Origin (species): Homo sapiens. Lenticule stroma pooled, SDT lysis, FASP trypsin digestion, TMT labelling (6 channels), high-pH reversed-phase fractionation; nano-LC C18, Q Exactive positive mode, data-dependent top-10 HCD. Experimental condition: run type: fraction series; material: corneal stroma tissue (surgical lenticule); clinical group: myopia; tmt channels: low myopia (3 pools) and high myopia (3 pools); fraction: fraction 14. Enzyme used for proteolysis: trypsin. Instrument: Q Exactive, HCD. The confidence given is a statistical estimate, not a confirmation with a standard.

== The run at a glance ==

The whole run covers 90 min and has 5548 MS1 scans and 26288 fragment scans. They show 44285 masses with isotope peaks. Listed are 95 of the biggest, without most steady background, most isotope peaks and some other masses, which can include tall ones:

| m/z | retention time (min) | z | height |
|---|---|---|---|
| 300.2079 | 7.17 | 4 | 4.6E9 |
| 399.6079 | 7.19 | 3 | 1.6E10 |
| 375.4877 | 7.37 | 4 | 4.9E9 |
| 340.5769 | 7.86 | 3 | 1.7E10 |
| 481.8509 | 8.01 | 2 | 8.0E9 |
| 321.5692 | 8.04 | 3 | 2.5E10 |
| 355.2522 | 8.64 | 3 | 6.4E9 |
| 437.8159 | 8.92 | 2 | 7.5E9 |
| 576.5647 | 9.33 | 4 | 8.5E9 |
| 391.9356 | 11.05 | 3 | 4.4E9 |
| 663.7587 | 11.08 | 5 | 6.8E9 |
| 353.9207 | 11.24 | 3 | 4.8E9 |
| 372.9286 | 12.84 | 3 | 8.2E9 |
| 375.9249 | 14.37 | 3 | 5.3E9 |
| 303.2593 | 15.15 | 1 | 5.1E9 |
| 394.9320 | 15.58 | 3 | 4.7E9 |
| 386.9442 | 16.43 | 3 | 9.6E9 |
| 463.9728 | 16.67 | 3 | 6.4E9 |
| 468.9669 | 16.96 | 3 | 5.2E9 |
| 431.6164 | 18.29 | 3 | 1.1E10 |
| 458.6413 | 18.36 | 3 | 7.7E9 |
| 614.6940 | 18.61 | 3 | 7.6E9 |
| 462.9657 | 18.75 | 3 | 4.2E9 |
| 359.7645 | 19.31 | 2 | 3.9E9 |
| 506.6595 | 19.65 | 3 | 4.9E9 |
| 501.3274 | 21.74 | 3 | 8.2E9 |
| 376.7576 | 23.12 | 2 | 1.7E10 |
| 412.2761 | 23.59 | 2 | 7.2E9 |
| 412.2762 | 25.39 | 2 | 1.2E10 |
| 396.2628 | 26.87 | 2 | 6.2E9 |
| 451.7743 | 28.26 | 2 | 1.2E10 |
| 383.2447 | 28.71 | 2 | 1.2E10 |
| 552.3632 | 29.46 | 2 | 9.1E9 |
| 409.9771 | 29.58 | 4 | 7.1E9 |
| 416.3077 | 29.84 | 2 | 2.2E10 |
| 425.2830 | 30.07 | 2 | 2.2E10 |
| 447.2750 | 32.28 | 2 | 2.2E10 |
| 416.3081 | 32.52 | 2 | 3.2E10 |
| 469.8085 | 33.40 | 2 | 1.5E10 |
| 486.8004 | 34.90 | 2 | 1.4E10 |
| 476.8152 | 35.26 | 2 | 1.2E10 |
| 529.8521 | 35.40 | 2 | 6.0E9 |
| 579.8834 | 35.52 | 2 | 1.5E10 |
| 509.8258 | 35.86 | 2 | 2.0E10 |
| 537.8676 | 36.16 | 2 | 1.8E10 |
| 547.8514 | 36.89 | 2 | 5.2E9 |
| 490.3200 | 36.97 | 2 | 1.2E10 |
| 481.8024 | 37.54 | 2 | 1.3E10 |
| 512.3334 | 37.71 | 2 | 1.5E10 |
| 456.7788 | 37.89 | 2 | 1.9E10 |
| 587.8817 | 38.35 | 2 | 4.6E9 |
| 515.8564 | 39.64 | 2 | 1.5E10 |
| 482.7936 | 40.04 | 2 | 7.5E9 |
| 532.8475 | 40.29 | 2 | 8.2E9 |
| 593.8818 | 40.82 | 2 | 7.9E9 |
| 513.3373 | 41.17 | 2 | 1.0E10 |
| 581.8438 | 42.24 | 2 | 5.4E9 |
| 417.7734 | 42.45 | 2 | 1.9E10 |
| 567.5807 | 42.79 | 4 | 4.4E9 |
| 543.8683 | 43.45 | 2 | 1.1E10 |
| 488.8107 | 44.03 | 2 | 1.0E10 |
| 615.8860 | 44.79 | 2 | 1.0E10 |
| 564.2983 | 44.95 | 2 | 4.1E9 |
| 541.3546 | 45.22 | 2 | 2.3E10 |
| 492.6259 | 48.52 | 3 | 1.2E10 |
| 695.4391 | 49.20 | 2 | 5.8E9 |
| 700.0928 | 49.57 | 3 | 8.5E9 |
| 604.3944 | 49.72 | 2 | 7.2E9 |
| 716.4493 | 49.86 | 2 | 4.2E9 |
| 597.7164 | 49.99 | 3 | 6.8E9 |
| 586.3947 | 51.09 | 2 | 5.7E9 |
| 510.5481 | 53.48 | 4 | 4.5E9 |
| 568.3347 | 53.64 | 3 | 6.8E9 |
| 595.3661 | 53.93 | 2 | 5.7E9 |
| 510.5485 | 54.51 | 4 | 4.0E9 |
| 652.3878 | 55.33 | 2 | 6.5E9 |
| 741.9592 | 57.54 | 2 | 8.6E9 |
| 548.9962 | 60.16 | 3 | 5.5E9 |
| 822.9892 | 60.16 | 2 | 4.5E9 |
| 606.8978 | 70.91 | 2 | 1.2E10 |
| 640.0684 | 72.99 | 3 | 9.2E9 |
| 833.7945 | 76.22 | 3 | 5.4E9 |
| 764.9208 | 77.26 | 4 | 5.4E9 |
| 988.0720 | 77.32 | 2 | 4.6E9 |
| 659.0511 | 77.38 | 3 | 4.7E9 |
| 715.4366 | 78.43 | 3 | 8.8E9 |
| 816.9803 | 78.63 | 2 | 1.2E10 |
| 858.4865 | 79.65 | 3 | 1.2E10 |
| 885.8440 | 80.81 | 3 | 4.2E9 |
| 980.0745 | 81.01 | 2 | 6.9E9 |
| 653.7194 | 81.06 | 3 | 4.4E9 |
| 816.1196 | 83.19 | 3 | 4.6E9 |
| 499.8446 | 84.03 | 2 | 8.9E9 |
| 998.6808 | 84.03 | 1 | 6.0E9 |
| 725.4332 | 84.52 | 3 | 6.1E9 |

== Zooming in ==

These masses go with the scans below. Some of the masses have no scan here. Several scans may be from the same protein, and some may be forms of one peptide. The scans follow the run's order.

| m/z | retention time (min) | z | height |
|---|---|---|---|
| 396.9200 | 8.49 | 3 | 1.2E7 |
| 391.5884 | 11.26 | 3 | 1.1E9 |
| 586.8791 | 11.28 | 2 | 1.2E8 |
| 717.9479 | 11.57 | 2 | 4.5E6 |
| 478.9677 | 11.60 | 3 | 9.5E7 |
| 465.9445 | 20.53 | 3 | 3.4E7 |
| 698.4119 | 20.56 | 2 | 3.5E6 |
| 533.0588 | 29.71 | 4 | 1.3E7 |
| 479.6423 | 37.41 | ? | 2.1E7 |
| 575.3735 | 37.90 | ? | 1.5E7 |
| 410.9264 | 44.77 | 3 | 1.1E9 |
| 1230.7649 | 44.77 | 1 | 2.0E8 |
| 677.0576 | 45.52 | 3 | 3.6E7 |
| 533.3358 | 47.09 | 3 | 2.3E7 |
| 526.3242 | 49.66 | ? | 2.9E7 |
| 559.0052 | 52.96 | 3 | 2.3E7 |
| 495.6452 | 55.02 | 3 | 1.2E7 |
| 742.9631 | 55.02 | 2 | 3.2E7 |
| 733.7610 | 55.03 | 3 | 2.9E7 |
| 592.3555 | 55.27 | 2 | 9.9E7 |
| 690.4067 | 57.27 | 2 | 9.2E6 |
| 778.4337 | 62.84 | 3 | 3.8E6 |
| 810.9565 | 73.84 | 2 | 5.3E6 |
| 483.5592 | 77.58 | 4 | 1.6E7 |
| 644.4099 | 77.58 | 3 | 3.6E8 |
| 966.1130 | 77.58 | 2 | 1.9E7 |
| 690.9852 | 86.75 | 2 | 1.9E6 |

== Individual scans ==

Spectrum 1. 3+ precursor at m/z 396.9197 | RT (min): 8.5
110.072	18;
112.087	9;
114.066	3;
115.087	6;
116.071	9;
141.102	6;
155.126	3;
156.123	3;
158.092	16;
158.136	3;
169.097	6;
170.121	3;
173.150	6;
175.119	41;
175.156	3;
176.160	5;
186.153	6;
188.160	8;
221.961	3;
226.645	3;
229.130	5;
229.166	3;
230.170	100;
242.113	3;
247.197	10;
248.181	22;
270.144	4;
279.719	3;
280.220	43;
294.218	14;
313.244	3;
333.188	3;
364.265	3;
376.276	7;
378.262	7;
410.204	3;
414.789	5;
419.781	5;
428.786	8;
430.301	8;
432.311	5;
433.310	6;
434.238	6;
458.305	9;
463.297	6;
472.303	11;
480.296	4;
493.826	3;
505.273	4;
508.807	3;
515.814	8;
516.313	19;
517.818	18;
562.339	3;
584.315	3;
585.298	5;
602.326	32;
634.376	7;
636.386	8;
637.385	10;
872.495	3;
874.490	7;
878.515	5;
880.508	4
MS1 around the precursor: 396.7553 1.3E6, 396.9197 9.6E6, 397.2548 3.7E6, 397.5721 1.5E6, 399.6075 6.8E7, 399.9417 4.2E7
What it could be:
#1 [+229.1629]-K[+229.1629]PATSAR [99%]
From: Heterochromatin protein 1-binding protein 3 (HP1BP3, Q5SSJ5)
Identified fragments: imm R-NH3 (112.087) | y1-NH3 (158.092) | y5+++ (169.097) | y1 (175.119) | y2-NH3 (229.130) | intact tag (230.170) | int. PAT (270.144) | b1++ (294.218) | y3 (333.188) | b3++ (378.262) | b4-H2O++ (419.781) | b4++ (428.786) | y4 (434.238) | b5-H2O++ (463.297) | b5++ (472.303) | y5 (505.273) | y6-H2O (584.315) | y6-NH3 (585.298) | y6 (602.326)

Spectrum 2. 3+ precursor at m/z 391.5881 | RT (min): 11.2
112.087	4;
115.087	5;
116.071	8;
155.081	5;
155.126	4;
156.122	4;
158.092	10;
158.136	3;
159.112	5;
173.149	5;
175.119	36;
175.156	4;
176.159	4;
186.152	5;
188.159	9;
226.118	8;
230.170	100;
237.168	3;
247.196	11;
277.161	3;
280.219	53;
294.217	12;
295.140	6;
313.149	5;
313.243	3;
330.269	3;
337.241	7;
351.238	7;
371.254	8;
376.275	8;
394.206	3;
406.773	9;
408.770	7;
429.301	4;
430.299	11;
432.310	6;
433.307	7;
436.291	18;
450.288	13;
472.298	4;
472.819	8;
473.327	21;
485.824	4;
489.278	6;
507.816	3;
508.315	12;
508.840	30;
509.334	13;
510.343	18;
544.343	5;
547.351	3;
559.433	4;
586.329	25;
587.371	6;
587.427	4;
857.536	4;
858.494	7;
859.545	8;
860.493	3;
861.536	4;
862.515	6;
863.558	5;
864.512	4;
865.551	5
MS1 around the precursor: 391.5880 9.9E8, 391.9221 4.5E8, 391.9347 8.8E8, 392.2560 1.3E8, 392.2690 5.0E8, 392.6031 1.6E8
What it could be:
#1 [+229.1629]-K[+229.1629]PGASVR [99%]
From: Immunoglobulin epsilon heavy chain (P0DOX4)
Identified fragments: imm R-NH3 (112.087) | y1-NH3 (158.092) | y1 (175.119) | intact tag (230.170) | b1++ (294.217) | b3++ (371.254) | b4++ (406.773) | b5++ (450.288) | y5 (489.278) | a1 (559.433) | y6 (586.329) | b1 (587.427)

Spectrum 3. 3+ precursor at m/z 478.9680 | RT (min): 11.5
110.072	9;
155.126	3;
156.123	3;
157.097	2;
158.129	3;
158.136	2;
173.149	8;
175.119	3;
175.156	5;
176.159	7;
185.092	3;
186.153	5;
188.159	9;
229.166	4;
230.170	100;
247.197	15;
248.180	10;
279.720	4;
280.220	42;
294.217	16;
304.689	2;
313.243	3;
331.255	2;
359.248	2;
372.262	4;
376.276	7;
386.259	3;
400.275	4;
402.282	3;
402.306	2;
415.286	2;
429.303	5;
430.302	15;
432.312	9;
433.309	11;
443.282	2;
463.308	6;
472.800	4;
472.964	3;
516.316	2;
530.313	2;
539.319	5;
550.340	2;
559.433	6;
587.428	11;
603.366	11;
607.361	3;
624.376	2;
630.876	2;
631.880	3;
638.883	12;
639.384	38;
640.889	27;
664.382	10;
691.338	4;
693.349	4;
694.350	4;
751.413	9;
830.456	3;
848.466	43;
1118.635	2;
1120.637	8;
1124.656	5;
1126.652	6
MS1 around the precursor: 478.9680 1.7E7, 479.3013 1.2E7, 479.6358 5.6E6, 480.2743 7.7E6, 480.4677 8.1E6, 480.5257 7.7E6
What it could be:
#1 [+229.1629]-K[+229.1629]PSGGSSK[+229.1629] [99%]
From: Heterochromatin protein 1-binding protein 3 (HP1BP3, Q5SSJ5)
Identified fragments: intact tag (230.170) | b1++ (294.217) | y1-NH3 (359.248) | y1 (376.276) | b3++ (386.259) | b5++ (443.282) | y2 (463.308) | prec-H2O+++ (472.964) | b7++ (530.313) | y3 (550.340) | a1 (559.433) | b1 (587.428) | y4 (607.361) | y5 (664.382) | y6 (751.413) | y7-H2O (830.456) | y7 (848.466)

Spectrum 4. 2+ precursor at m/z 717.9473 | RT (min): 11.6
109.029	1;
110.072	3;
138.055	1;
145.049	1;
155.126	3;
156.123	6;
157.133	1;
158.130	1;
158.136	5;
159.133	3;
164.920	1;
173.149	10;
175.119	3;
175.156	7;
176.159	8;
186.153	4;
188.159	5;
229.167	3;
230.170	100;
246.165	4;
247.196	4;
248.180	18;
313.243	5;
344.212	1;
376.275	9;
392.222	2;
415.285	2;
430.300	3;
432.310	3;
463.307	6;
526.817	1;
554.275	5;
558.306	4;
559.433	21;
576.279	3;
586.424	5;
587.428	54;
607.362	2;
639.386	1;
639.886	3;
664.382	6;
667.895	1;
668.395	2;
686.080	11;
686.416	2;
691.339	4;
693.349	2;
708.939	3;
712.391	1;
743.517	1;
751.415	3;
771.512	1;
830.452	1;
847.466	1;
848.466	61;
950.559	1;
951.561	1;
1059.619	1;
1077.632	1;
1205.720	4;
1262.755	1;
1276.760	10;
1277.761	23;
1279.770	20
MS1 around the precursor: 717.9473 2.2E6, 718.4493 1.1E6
Same neutral mass as scan 3, at another charge and at about the same time. Recurring here: scan 3's b1, y1, y2, y4, y5, y6 and y7.
What it could be:
#1 [+229.1629]-K[+229.1629]PSGGSSK[+229.1629] [99%]
From: Heterochromatin protein 1-binding protein 3 (HP1BP3, Q5SSJ5)
Identified fragments: intact tag (230.170) | y1 (376.275) | y2 (463.307) | a1 (559.433) | b1 (587.428) | y4 (607.362) | y5 (664.382) | prec-H2O++ (708.939) | a3 (743.517) | y6 (751.415) | b3 (771.512) | y7-H2O (830.452) | y7 (848.466) | b7 (1059.619)

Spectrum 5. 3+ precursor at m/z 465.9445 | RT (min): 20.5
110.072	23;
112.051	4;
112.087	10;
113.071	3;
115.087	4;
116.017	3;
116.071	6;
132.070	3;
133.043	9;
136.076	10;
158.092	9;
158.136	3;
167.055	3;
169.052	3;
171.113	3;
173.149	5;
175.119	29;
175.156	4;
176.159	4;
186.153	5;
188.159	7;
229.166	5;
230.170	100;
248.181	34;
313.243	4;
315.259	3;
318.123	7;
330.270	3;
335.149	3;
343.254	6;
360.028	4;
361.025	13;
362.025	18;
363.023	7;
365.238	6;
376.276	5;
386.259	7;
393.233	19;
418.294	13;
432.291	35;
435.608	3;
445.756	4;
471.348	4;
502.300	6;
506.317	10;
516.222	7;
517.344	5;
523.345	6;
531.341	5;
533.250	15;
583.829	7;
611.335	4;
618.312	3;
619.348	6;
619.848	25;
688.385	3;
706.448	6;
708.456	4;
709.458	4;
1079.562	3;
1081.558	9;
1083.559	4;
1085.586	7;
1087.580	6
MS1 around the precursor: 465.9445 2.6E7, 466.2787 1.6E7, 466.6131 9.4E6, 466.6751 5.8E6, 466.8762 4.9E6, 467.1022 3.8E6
What it could be:
#1 [+229.1629]-YIK[+229.1629]PTC[+57.0215]R [98%]
From: Carboxypeptidase B2 (CPB2, Q96IY4)
Identified fragments: imm R-NH3 (112.087) | imm C(cam) (133.043) | imm Y (136.076) | y1-NH3 (158.092) | y1 (175.119) | intact tag (230.170) | y2-NH3 (318.123) | y2 (335.149) | a1 (365.238) | b1 (393.233) | b3++ (432.291) | y5++ (445.756) | y6++ (502.300) | b2 (506.317) | y4-NH3 (516.222) | b5++ (531.341) | y4 (533.250)

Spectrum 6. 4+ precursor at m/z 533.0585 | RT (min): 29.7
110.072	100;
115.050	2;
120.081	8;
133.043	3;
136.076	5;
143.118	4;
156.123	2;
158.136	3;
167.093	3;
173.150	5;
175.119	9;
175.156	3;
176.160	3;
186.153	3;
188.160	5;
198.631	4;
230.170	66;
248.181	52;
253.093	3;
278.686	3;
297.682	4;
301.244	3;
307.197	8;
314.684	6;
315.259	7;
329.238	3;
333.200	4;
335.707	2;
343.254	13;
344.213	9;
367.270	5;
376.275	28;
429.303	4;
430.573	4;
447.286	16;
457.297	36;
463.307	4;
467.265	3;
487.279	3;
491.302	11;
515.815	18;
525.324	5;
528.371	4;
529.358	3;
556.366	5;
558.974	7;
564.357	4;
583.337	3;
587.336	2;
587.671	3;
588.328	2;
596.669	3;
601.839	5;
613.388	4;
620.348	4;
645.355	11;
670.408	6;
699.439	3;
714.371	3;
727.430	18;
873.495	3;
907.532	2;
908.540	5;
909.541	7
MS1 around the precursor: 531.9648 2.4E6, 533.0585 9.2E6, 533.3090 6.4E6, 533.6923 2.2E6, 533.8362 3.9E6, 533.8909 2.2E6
What it could be:
#1 [+229.1629]-INVGGGLSGDHC[+57.0215]K[+229.1629]K[+229.1629] [99%]
From: Complement component C8 alpha chain (C8A, P07357)
Identified fragments: imm H (110.072) | int. GG (115.050) | imm C(cam) (133.043) | intact tag (230.170) | int. DH (253.093) | a1 (315.259) | b1 (343.254) | y4+++ (344.213) | y2++ (367.270) | y1 (376.275) | a2 (429.303) | y7+++ (430.573) | y3++ (447.286) | b2 (457.297) | y9+++ (487.279) | y4++ (515.815) | a3 (528.371) | b3 (556.366) | y6++ (601.839) | b4 (613.388) | y7++ (645.355) | b5 (670.408) | a6 (699.439) | b6 (727.430) | b8-H2O (909.541)

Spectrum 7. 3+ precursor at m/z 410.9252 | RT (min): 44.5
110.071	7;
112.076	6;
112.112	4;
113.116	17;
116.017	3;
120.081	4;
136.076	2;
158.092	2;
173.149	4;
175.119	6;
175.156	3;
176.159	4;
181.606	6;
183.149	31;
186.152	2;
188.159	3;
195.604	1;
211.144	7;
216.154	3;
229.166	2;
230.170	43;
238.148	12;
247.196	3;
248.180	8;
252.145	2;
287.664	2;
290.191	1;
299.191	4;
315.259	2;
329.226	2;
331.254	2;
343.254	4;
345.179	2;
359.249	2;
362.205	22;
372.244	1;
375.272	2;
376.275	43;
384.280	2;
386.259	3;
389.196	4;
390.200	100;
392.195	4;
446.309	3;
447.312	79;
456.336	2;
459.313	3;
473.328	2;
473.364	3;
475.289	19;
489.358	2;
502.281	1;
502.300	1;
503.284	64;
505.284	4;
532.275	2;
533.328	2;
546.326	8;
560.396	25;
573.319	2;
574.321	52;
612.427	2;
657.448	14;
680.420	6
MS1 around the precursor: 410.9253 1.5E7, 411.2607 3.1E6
What it could be:
#1 [+229.1629]-C[+57.0215]LAPLAK[+229.1629] [99%]
From: Glyceraldehyde-3-phosphate dehydrogenase (GAPDH, P04406) (or a close relative)
Identified fragments: int. PL-CO (183.149) | int. PL (211.144) | intact tag (230.170) | y4++ (329.226) | y1-NH3 (359.249) | a1 (362.205) | y1 (376.275) | b1 (390.200) | y2 (447.312) | a2 (475.289) | b2 (503.284) | a3 (546.326) | y3 (560.396) | b3 (574.321) | y4 (657.448)

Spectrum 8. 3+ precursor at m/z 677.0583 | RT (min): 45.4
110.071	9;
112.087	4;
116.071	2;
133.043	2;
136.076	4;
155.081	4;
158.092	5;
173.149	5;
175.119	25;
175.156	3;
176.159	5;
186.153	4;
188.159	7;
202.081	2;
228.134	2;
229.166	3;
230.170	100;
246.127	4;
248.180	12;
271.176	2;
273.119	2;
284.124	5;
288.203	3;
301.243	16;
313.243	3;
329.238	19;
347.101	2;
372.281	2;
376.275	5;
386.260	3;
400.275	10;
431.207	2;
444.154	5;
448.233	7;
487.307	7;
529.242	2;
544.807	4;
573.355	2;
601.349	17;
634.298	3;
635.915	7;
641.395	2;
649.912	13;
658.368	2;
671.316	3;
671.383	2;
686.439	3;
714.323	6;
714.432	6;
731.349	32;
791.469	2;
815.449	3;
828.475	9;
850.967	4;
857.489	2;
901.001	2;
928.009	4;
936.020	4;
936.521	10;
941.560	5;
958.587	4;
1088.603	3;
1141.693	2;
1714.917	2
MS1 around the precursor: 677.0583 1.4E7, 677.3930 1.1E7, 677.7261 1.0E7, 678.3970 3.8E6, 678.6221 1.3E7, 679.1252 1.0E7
What it could be:
#1 [+229.1629]-VASNLNLK[+229.1629]PGEC[+57.0215]LR [99%]
From: Galectin-1 (LGALS1, P09382)
Identified fragments: imm R-NH3 (112.087) | imm C(cam) (133.043) | int. PG (155.081) | y1-NH3 (158.092) | y1 (175.119) | int. SN (202.081) | int. NL (228.134) | intact tag (230.170) | y2-NH3 (271.176) | int. ASN (273.119) | int. PGE (284.124) | y2 (288.203) | a1 (301.243) | b1 (329.238) | int. GEC[+57.0215] (347.101) | a2 (372.281) | b2 (400.275) | y3-NH3 (431.207) | int. PGEC[+57.0215] (444.154) | y3 (448.233) | b3 (487.307) | y7++ (544.807) | a4 (573.355) | b4 (601.349) | y5 (634.298) | b8-NH3++ (641.395) | b8++ (649.912) | y9++ (658.368) | prec-NH3+++ (671.383) | a5 (686.439) | y6-NH3 (714.323) | b5 (714.432) | y6 (731.349) | b11++ (791.469) | y12++ (815.449) | b6 (828.475) | y13++ (850.967) | b7 (941.560) | y7 (1088.603)

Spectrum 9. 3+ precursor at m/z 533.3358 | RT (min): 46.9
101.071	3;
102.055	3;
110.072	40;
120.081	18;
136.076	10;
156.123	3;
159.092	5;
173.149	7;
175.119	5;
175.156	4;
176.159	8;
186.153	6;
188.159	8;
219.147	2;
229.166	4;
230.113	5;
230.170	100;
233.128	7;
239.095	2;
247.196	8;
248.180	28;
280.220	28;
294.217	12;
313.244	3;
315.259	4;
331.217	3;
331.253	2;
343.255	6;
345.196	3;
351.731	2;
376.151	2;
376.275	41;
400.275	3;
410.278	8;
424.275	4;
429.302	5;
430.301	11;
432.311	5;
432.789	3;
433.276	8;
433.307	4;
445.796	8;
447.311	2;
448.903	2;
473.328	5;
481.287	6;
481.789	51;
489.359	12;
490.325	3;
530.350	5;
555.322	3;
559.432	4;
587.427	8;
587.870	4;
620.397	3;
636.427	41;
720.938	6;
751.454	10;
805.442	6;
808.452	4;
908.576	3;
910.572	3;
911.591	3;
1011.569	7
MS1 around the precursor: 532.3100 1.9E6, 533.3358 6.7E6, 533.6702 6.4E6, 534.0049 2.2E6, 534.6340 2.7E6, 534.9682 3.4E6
What it could be:
#1 [+229.1629]-K[+229.1629]PYN[+0.9840]FLK[+229.1629] [98%]
From: Complement component C8 alpha chain (C8A, P07357)
Identified fragments: imm F (120.081) | imm Y (136.076) | intact tag (230.170) | b1++ (294.217) | int. PYN[+0.9840] (376.151) | y1 (376.275) | b3++ (424.275) | b4++ (481.789) | y2 (489.359) | b5++ (555.322) | a1 (559.432) | b1 (587.427) | y3 (636.427) | y4 (751.454) | y6 (1011.569)

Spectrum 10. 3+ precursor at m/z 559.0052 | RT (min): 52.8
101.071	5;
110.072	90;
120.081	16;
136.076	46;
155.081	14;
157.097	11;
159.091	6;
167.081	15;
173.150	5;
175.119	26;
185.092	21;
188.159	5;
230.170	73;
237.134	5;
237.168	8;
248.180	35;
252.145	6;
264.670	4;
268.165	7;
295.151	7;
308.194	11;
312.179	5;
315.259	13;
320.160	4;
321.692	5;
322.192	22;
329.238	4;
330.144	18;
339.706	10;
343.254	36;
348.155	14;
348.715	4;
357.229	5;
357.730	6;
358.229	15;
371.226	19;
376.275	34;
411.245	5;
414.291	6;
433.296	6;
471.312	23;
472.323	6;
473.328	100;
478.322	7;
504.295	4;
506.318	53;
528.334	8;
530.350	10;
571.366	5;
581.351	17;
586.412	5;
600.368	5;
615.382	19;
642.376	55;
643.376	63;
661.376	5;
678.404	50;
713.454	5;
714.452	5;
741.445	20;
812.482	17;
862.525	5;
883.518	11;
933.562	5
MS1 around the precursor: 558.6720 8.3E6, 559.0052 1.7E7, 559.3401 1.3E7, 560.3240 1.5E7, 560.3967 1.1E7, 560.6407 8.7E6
What it could be:
#1 [+229.1629]-LYHVPSYLPK[+229.1629] [85%]
#2 anything else [15%]
From: Extracellular matrix protein 2 (ECM2, O94769)
Identified fragments: imm H (110.072) | imm Y (136.076) | int. PS-CO (157.097) | int. PS-H2O (167.081) | int. PS (185.092) | intact tag (230.170) | int. HV (237.134) | y2++ (237.168) | a1 (315.259) | b3++ (322.192) | int. PSY-H2O (330.144) | b1 (343.254) | int. PSY (348.155) | y1 (376.275) | b5-H2O++ (411.245) | y2 (473.328) | a2 (478.322) | b2 (506.318) | y3 (586.412) | a3 (615.382) | b3 (643.376) | y6 (933.562)

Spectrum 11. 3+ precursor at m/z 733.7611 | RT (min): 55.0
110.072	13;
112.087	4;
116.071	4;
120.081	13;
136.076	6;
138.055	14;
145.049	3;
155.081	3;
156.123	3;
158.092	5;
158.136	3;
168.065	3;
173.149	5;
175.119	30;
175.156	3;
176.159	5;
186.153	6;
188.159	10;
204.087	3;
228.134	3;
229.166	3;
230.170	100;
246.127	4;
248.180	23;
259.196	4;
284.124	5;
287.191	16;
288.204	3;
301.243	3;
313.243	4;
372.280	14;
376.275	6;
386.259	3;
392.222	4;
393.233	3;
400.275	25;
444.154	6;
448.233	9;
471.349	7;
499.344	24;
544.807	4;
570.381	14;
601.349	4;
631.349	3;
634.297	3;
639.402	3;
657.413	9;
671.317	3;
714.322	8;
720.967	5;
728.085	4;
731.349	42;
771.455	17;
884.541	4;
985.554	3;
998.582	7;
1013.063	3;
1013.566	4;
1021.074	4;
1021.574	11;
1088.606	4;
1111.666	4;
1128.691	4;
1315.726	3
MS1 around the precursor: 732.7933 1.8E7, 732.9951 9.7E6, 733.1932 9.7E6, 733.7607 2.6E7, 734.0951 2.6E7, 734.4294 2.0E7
Compared with scan 8, the neutral mass is about 170.11 Da heavier. Shared peaks include scan 8's y1, y2, y3, y5, y6, y7 and y7++. Shifted by that mass: that scan's b1 to 499.344 (b3 here), b2 to 570.381 (b4 here), b3 to 657.413 (b5 here), b4 to 771.455 (b6 here), b5 to 884.541 (b7 here).
What it could be:
#1 [+229.1629]-GLVASNLNLK[+229.1629]PGEC[+57.0215]LR [99%]
From: Galectin-1 (LGALS1, P09382)
Identified fragments: imm R-NH3 (112.087) | int. PG (155.081) | y1-NH3 (158.092) | y1 (175.119) | int. NL (228.134) | intact tag (230.170) | a1 (259.196) | int. PGE (284.124) | b1 (287.191) | y2 (288.204) | a2 (372.280) | b2 (400.275) | int. PGEC[+57.0215] (444.154) | y3 (448.233) | a3 (471.349) | b3 (499.344) | y7++ (544.807) | b4 (570.381) | y8++ (601.349) | y5 (634.297) | b5-H2O (639.402) | b5 (657.413) | y6-NH3 (714.322) | prec-NH3+++ (728.085) | y6 (731.349) | b6 (771.455) | b7 (884.541) | b8 (998.582) | y7 (1088.606) | b9 (1111.666) | y9 (1315.726)

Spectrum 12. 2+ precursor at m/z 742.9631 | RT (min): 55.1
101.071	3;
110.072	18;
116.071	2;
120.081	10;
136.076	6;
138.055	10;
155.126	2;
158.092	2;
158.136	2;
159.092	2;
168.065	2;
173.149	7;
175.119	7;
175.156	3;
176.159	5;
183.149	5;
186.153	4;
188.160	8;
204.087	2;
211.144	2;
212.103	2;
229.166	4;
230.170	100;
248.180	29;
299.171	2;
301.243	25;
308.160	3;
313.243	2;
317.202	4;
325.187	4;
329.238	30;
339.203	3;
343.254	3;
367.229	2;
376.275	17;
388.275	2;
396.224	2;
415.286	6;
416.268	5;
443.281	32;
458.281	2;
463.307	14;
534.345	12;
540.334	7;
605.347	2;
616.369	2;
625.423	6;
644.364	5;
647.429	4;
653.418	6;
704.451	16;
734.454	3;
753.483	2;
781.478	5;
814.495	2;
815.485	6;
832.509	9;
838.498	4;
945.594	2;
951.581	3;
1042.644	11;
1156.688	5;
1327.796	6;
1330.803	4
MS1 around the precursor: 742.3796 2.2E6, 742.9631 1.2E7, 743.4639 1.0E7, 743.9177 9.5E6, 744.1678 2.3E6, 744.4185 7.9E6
What it could be:
#1 [+229.1629]-VNPIQGLASK[+229.1629] [99%]
From: Cytochrome c oxidase subunit 4 isoform 1, mitochondrial (COX4I1, P13073)
Identified fragments: imm Q (101.071) | int. PI-CO (183.149) | int. PI (211.144) | int. NP (212.103) | intact tag (230.170) | int. IQG (299.171) | a1 (301.243) | int. NPI (325.187) | b1 (329.238) | int. PIQ (339.203) | y1 (376.275) | int. PIQG (396.224) | a2 (415.286) | b2 (443.281) | y2 (463.307) | y3 (534.345) | b3 (540.334) | a4 (625.423) | y4 (647.429) | b4 (653.418) | y5 (704.451) | prec-NH3++ (734.454) | a5 (753.483) | b5 (781.478) | y6-H2O (814.495) | y6-NH3 (815.485) | y6 (832.509) | b6 (838.498) | y7 (945.594) | b7 (951.581) | y8 (1042.644) | y9 (1156.688)

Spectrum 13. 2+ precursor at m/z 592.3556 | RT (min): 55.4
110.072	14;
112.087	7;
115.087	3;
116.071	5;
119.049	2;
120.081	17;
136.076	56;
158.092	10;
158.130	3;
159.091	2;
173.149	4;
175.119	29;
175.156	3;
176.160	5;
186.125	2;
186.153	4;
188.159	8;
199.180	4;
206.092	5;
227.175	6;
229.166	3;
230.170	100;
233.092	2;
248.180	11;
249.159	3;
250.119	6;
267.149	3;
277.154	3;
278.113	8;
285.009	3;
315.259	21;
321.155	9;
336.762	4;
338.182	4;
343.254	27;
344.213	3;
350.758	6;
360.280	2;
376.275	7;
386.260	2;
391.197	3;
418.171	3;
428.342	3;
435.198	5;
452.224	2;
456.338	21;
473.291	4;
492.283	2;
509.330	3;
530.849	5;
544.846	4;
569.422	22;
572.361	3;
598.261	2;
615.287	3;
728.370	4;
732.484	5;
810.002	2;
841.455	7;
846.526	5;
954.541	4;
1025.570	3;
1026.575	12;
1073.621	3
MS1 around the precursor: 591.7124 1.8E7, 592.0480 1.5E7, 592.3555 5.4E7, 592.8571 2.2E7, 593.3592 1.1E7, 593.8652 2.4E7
What it could be:
#1 [+229.1629]-IILYNYR [99%]
From: Gelsolin (GSN, P06396)
Identified fragments: imm R-NH3 (112.087) | imm Y (136.076) | y1-NH3 (158.092) | y1 (175.119) | int. IL-CO (199.180) | int. IL (227.175) | intact tag (230.170) | int. LY-CO (249.159) | int. YN-CO (250.119) | int. LY (277.154) | int. YN (278.113) | a1 (315.259) | y2-NH3 (321.155) | y2 (338.182) | b1 (343.254) | int. LYN (391.197) | a2 (428.342) | y3-NH3 (435.198) | y3 (452.224) | b2 (456.338) | b3 (569.422) | y4-NH3 (598.261) | y4 (615.287) | y5 (728.370) | b4 (732.484) | y6 (841.455) | b5 (846.526)

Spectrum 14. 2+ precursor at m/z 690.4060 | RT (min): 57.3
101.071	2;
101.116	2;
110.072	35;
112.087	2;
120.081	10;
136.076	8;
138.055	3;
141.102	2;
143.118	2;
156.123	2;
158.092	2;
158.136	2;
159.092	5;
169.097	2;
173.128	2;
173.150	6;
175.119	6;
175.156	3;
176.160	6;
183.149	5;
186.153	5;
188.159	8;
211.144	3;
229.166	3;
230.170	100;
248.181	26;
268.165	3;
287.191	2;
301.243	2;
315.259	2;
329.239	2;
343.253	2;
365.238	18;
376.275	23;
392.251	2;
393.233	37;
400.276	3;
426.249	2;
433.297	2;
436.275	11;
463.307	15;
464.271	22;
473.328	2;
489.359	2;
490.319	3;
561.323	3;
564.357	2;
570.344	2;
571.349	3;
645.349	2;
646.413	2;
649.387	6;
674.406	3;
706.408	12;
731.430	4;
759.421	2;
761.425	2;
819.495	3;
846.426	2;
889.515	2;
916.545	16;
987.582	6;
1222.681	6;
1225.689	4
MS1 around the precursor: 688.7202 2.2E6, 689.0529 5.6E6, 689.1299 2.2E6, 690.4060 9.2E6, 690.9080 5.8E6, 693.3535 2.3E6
What it could be:
#1 [+229.1629]-YAPLGWSK[+229.1629] [99%]
From: Cytoplasmic dynein 1 heavy chain 1 (DYNC1H1, Q14204)
Identified fragments: imm Y (136.076) | imm W (159.092) | intact tag (230.170) | int. PLG (268.165) | a1 (365.238) | y1 (376.275) | b1 (393.233) | a2 (436.275) | y2 (463.307) | b2 (464.271) | b3 (561.323) | a4 (646.413) | y3 (649.387) | b4 (674.406) | y4 (706.408) | b5 (731.430) | y5 (819.495) | y6 (916.545) | y7 (987.582)

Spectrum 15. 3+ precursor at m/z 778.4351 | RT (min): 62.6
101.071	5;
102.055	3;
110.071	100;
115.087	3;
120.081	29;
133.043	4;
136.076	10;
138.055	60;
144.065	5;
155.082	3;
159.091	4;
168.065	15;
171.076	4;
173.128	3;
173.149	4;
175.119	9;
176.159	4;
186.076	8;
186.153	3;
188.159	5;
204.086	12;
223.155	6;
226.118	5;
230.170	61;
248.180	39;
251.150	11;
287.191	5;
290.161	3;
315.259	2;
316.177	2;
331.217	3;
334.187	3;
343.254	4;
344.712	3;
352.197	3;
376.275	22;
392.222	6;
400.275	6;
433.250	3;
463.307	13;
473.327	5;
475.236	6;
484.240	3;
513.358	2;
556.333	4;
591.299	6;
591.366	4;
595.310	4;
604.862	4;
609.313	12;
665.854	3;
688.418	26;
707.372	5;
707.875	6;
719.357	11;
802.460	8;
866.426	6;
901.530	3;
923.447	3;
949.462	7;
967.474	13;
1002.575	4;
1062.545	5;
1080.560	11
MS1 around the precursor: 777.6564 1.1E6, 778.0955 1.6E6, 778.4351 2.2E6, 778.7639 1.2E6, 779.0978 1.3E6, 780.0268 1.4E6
What it could be:
#1 [+229.1629]-TMEQFTIHLTVNPQSK[+229.1629] isolated at M+1 [90%]
From: Inter-alpha-trypsin inhibitor heavy chain H1 (ITIH1, P19827)
Identified fragments: imm Q (101.071) | imm E (102.055) | imm H (110.071) | imm F (120.081) | y2-H2O++ (223.155) | int. PQ (226.118) | intact tag (230.170) | int. IH (251.150) | b1 (331.217) | int. TIH-H2O (334.187) | y4++ (344.712) | int. TIH (352.197) | y1 (376.275) | y2 (463.307) | b3 (591.299) | y3 (591.366) | b8++ (609.313) | b9++ (665.854) | y4 (688.418) | b10-H2O++ (707.372) | b10-H2O++ 13C (707.875) | b4 (719.357) | y5 (802.460) | b5 (866.426) | y6 (901.530) | b6-H2O (949.462) | b6 (967.474) | y7 (1002.575) | b7-H2O (1062.545) | b7 (1080.560)

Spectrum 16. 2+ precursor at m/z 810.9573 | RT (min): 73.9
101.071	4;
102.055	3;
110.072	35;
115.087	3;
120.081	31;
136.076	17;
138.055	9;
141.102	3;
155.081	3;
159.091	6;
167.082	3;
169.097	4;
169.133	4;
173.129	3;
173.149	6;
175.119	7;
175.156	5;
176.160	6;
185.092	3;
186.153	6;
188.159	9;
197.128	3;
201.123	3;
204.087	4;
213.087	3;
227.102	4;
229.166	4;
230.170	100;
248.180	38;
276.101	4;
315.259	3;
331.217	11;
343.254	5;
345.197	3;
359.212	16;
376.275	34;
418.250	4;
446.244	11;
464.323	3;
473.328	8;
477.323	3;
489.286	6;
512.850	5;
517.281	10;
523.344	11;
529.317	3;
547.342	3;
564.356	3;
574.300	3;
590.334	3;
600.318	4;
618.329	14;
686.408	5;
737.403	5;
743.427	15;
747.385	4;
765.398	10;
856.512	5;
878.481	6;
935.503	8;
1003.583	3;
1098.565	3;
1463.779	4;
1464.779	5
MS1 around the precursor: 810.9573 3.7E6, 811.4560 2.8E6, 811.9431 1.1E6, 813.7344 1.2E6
What it could be:
#1 [+229.1629]-ESATFLGYFK[+229.1629] [99%]
From: Gelsolin (GSN, P06396)
Identified fragments: imm E (102.055) | imm F (120.081) | imm Y (136.076) | intact tag (230.170) | a1 (331.217) | b1 (359.212) | y1 (376.275) | a2 (418.250) | b2 (446.244) | a3 (489.286) | b3 (517.281) | y2 (523.344) | a4 (590.334) | b4-H2O (600.318) | b4 (618.329) | y3 (686.408) | a5 (737.403) | y4 (743.427) | b5-H2O (747.385) | b5 (765.398) | y5 (856.512) | b6 (878.481) | b7 (935.503) | y6 (1003.583) | b8 (1098.565)

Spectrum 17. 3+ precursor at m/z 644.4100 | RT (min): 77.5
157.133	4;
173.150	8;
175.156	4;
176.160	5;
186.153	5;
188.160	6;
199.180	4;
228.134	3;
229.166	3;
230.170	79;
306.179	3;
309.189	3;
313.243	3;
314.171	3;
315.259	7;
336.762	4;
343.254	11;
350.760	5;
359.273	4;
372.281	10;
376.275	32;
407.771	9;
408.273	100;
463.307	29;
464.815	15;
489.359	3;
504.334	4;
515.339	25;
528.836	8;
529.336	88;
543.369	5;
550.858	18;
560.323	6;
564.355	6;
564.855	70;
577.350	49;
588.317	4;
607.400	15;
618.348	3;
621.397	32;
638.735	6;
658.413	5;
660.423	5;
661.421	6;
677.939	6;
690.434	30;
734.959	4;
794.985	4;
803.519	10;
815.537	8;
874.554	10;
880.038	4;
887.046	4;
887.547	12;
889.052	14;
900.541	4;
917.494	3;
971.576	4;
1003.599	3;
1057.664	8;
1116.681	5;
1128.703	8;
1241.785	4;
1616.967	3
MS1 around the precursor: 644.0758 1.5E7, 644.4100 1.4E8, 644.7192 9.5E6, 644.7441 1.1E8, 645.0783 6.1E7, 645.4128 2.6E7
What it could be:
#1 [+229.1629]-LK[+229.1629]DLEALLNSK[+229.1629] [99%]
From: Prelamin-A/C (LMNA, P02545)
Identified fragments: int. LN (228.134) | intact tag (230.170) | int. LEA (314.171) | a1 (315.259) | b1 (343.254) | b2++ (350.760) | y1 (376.275) | b3++ (408.273) | y2 (463.307) | b4++ (464.815) | b5++ (529.336) | y3-NH3 (560.323) | b6++ (564.855) | y3 (577.350) | b7++ (621.397) | prec-NH3+++ (638.735) | b8++ (677.939) | y4 (690.434) | b9++ (734.959) | y10++ (794.985) | y5 (803.519) | b3 (815.537) | y6 (874.554) | y7 (1003.599) | b5 (1057.664) | y8 (1116.681) | b6 (1128.703) | b7 (1241.785)

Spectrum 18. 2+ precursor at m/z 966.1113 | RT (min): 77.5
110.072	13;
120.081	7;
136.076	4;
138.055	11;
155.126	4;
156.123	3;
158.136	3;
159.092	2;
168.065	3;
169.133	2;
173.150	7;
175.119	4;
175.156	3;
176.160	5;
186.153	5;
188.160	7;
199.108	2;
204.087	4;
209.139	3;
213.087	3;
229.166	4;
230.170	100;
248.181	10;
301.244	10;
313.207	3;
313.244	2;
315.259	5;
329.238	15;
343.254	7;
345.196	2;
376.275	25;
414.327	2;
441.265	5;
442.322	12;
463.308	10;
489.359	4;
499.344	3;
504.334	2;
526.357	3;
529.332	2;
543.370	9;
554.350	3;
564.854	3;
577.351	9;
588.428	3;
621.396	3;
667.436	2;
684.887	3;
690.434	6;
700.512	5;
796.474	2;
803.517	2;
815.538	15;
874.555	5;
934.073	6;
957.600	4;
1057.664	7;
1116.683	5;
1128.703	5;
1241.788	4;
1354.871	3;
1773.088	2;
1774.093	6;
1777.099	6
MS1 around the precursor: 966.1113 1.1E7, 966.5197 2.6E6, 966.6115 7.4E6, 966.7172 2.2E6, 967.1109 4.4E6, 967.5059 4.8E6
The same neutral mass as scan 17, in a different charge state and at about the same time. Recurring here: that scan's b7++, y1, y2, y3, y4, y5, y6 and y8.
What it could be:
#1 [+229.1629]-LK[+229.1629]DLEALLNSK[+229.1629] [99%]
From: Prelamin-A/C (LMNA, P02545)
Identified fragments: intact tag (230.170) | a1 (315.259) | b1 (343.254) | y1 (376.275) | y2 (463.308) | b5++ (529.332) | b6++ (564.854) | y3 (577.351) | b7++ (621.396) | y4 (690.434) | b2 (700.512) | y5 (803.517) | b3 (815.538) | y6 (874.555) | prec-NH3++ (957.600) | b5 (1057.664) | y8 (1116.683) | b6 (1128.703) | b7 (1241.788) | b8 (1354.871)

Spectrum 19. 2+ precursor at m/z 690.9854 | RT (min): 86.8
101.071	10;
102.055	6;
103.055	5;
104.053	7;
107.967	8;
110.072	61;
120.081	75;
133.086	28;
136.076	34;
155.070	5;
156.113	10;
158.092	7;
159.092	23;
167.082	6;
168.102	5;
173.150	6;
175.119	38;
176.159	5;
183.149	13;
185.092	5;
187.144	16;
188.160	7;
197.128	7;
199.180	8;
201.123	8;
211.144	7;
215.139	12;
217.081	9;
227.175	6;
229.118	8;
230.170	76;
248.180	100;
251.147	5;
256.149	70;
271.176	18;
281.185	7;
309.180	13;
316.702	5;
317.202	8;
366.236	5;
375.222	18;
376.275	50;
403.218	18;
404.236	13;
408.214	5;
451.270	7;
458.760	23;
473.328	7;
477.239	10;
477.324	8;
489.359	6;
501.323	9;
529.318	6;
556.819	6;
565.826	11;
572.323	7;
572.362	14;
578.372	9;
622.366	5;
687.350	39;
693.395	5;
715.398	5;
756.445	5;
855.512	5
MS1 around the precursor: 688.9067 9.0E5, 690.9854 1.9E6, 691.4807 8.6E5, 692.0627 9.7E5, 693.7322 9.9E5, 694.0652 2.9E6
What it could be: unidentified

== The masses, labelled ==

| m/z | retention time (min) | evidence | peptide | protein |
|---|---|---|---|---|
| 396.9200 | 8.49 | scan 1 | [+229.1629]-K[+229.1629]PATSAR | HP1BP3 |
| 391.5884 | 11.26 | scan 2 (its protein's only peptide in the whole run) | [+229.1629]-K[+229.1629]PGASVR | Immunoglobulin epsilon heavy chain (P0DOX4) (rests on one peptide) |
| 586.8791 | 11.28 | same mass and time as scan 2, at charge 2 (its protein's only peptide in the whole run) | [+229.1629]-K[+229.1629]PGASVR | Immunoglobulin epsilon heavy chain (P0DOX4) (rests on one peptide) |
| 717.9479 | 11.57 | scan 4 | [+229.1629]-K[+229.1629]PSGGSSK[+229.1629] | HP1BP3 |
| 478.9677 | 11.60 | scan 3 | [+229.1629]-K[+229.1629]PSGGSSK[+229.1629] | HP1BP3 |
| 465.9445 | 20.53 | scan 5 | [+229.1629]-YIK[+229.1629]PTC[+57.0215]R | CPB2 |
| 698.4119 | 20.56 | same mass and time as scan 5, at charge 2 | [+229.1629]-YIK[+229.1629]PTC[+57.0215]R | CPB2 |
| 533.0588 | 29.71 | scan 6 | [+229.1629]-INVGGGLSGDHC[+57.0215]K[+229.1629]K[+229.1629] | C8A |
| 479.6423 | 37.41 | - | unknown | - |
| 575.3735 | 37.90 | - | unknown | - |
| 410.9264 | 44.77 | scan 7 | [+229.1629]-C[+57.0215]LAPLAK[+229.1629] | GAPDH (or a close relative) |
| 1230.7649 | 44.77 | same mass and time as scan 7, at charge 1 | [+229.1629]-C[+57.0215]LAPLAK[+229.1629] | GAPDH (or a close relative) |
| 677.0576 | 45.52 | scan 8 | [+229.1629]-VASNLNLK[+229.1629]PGEC[+57.0215]LR | LGALS1 |
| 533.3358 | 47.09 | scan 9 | [+229.1629]-K[+229.1629]PYN[+0.9840]FLK[+229.1629] | C8A |
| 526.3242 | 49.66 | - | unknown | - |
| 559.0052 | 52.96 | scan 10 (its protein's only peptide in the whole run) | [+229.1629]-LYHVPSYLPK[+229.1629] | ECM2 (rests on one peptide) |
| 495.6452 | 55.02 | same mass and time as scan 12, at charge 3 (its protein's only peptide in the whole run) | [+229.1629]-VNPIQGLASK[+229.1629] | COX4I1 (rests on one peptide) |
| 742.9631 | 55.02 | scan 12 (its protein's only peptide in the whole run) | [+229.1629]-VNPIQGLASK[+229.1629] | COX4I1 (rests on one peptide) |
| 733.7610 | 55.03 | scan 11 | [+229.1629]-GLVASNLNLK[+229.1629]PGEC[+57.0215]LR | LGALS1 |
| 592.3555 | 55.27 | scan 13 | [+229.1629]-IILYNYR | GSN |
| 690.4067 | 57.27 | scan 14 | [+229.1629]-YAPLGWSK[+229.1629] | DYNC1H1 |
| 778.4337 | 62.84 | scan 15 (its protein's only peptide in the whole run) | [+229.1629]-TMEQFTIHLTVNPQSK[+229.1629] isolated at M+1 | ITIH1 (rests on one peptide) |
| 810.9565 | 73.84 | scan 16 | [+229.1629]-ESATFLGYFK[+229.1629] | GSN |
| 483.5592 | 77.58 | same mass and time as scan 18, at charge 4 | [+229.1629]-LK[+229.1629]DLEALLNSK[+229.1629] | LMNA |
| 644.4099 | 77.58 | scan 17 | [+229.1629]-LK[+229.1629]DLEALLNSK[+229.1629] | LMNA |
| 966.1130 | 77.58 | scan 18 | [+229.1629]-LK[+229.1629]DLEALLNSK[+229.1629] | LMNA |
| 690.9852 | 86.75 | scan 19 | unknown | - |

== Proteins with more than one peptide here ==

- Scans 1, 3 and 4: 2 peptides of Heterochromatin protein 1-binding protein 3 (HP1BP3, Q5SSJ5). These scans cover residues 518-532 of its 553 residues.
- Scans 6 and 9: 2 peptides of Complement component C8 alpha chain (C8A, P07357). These scans cover residues 208-214 and 388-401 of its 584 residues.
- Scans 8 and 11: 2 peptides of Galectin-1 (LGALS1, P09382). These scans cover residues 4-19 of its 135 residues.
- Scans 13 and 16: 2 peptides of Gelsolin (GSN, P06396). These scans cover residues 153-162 and 475-481 of its 782 residues.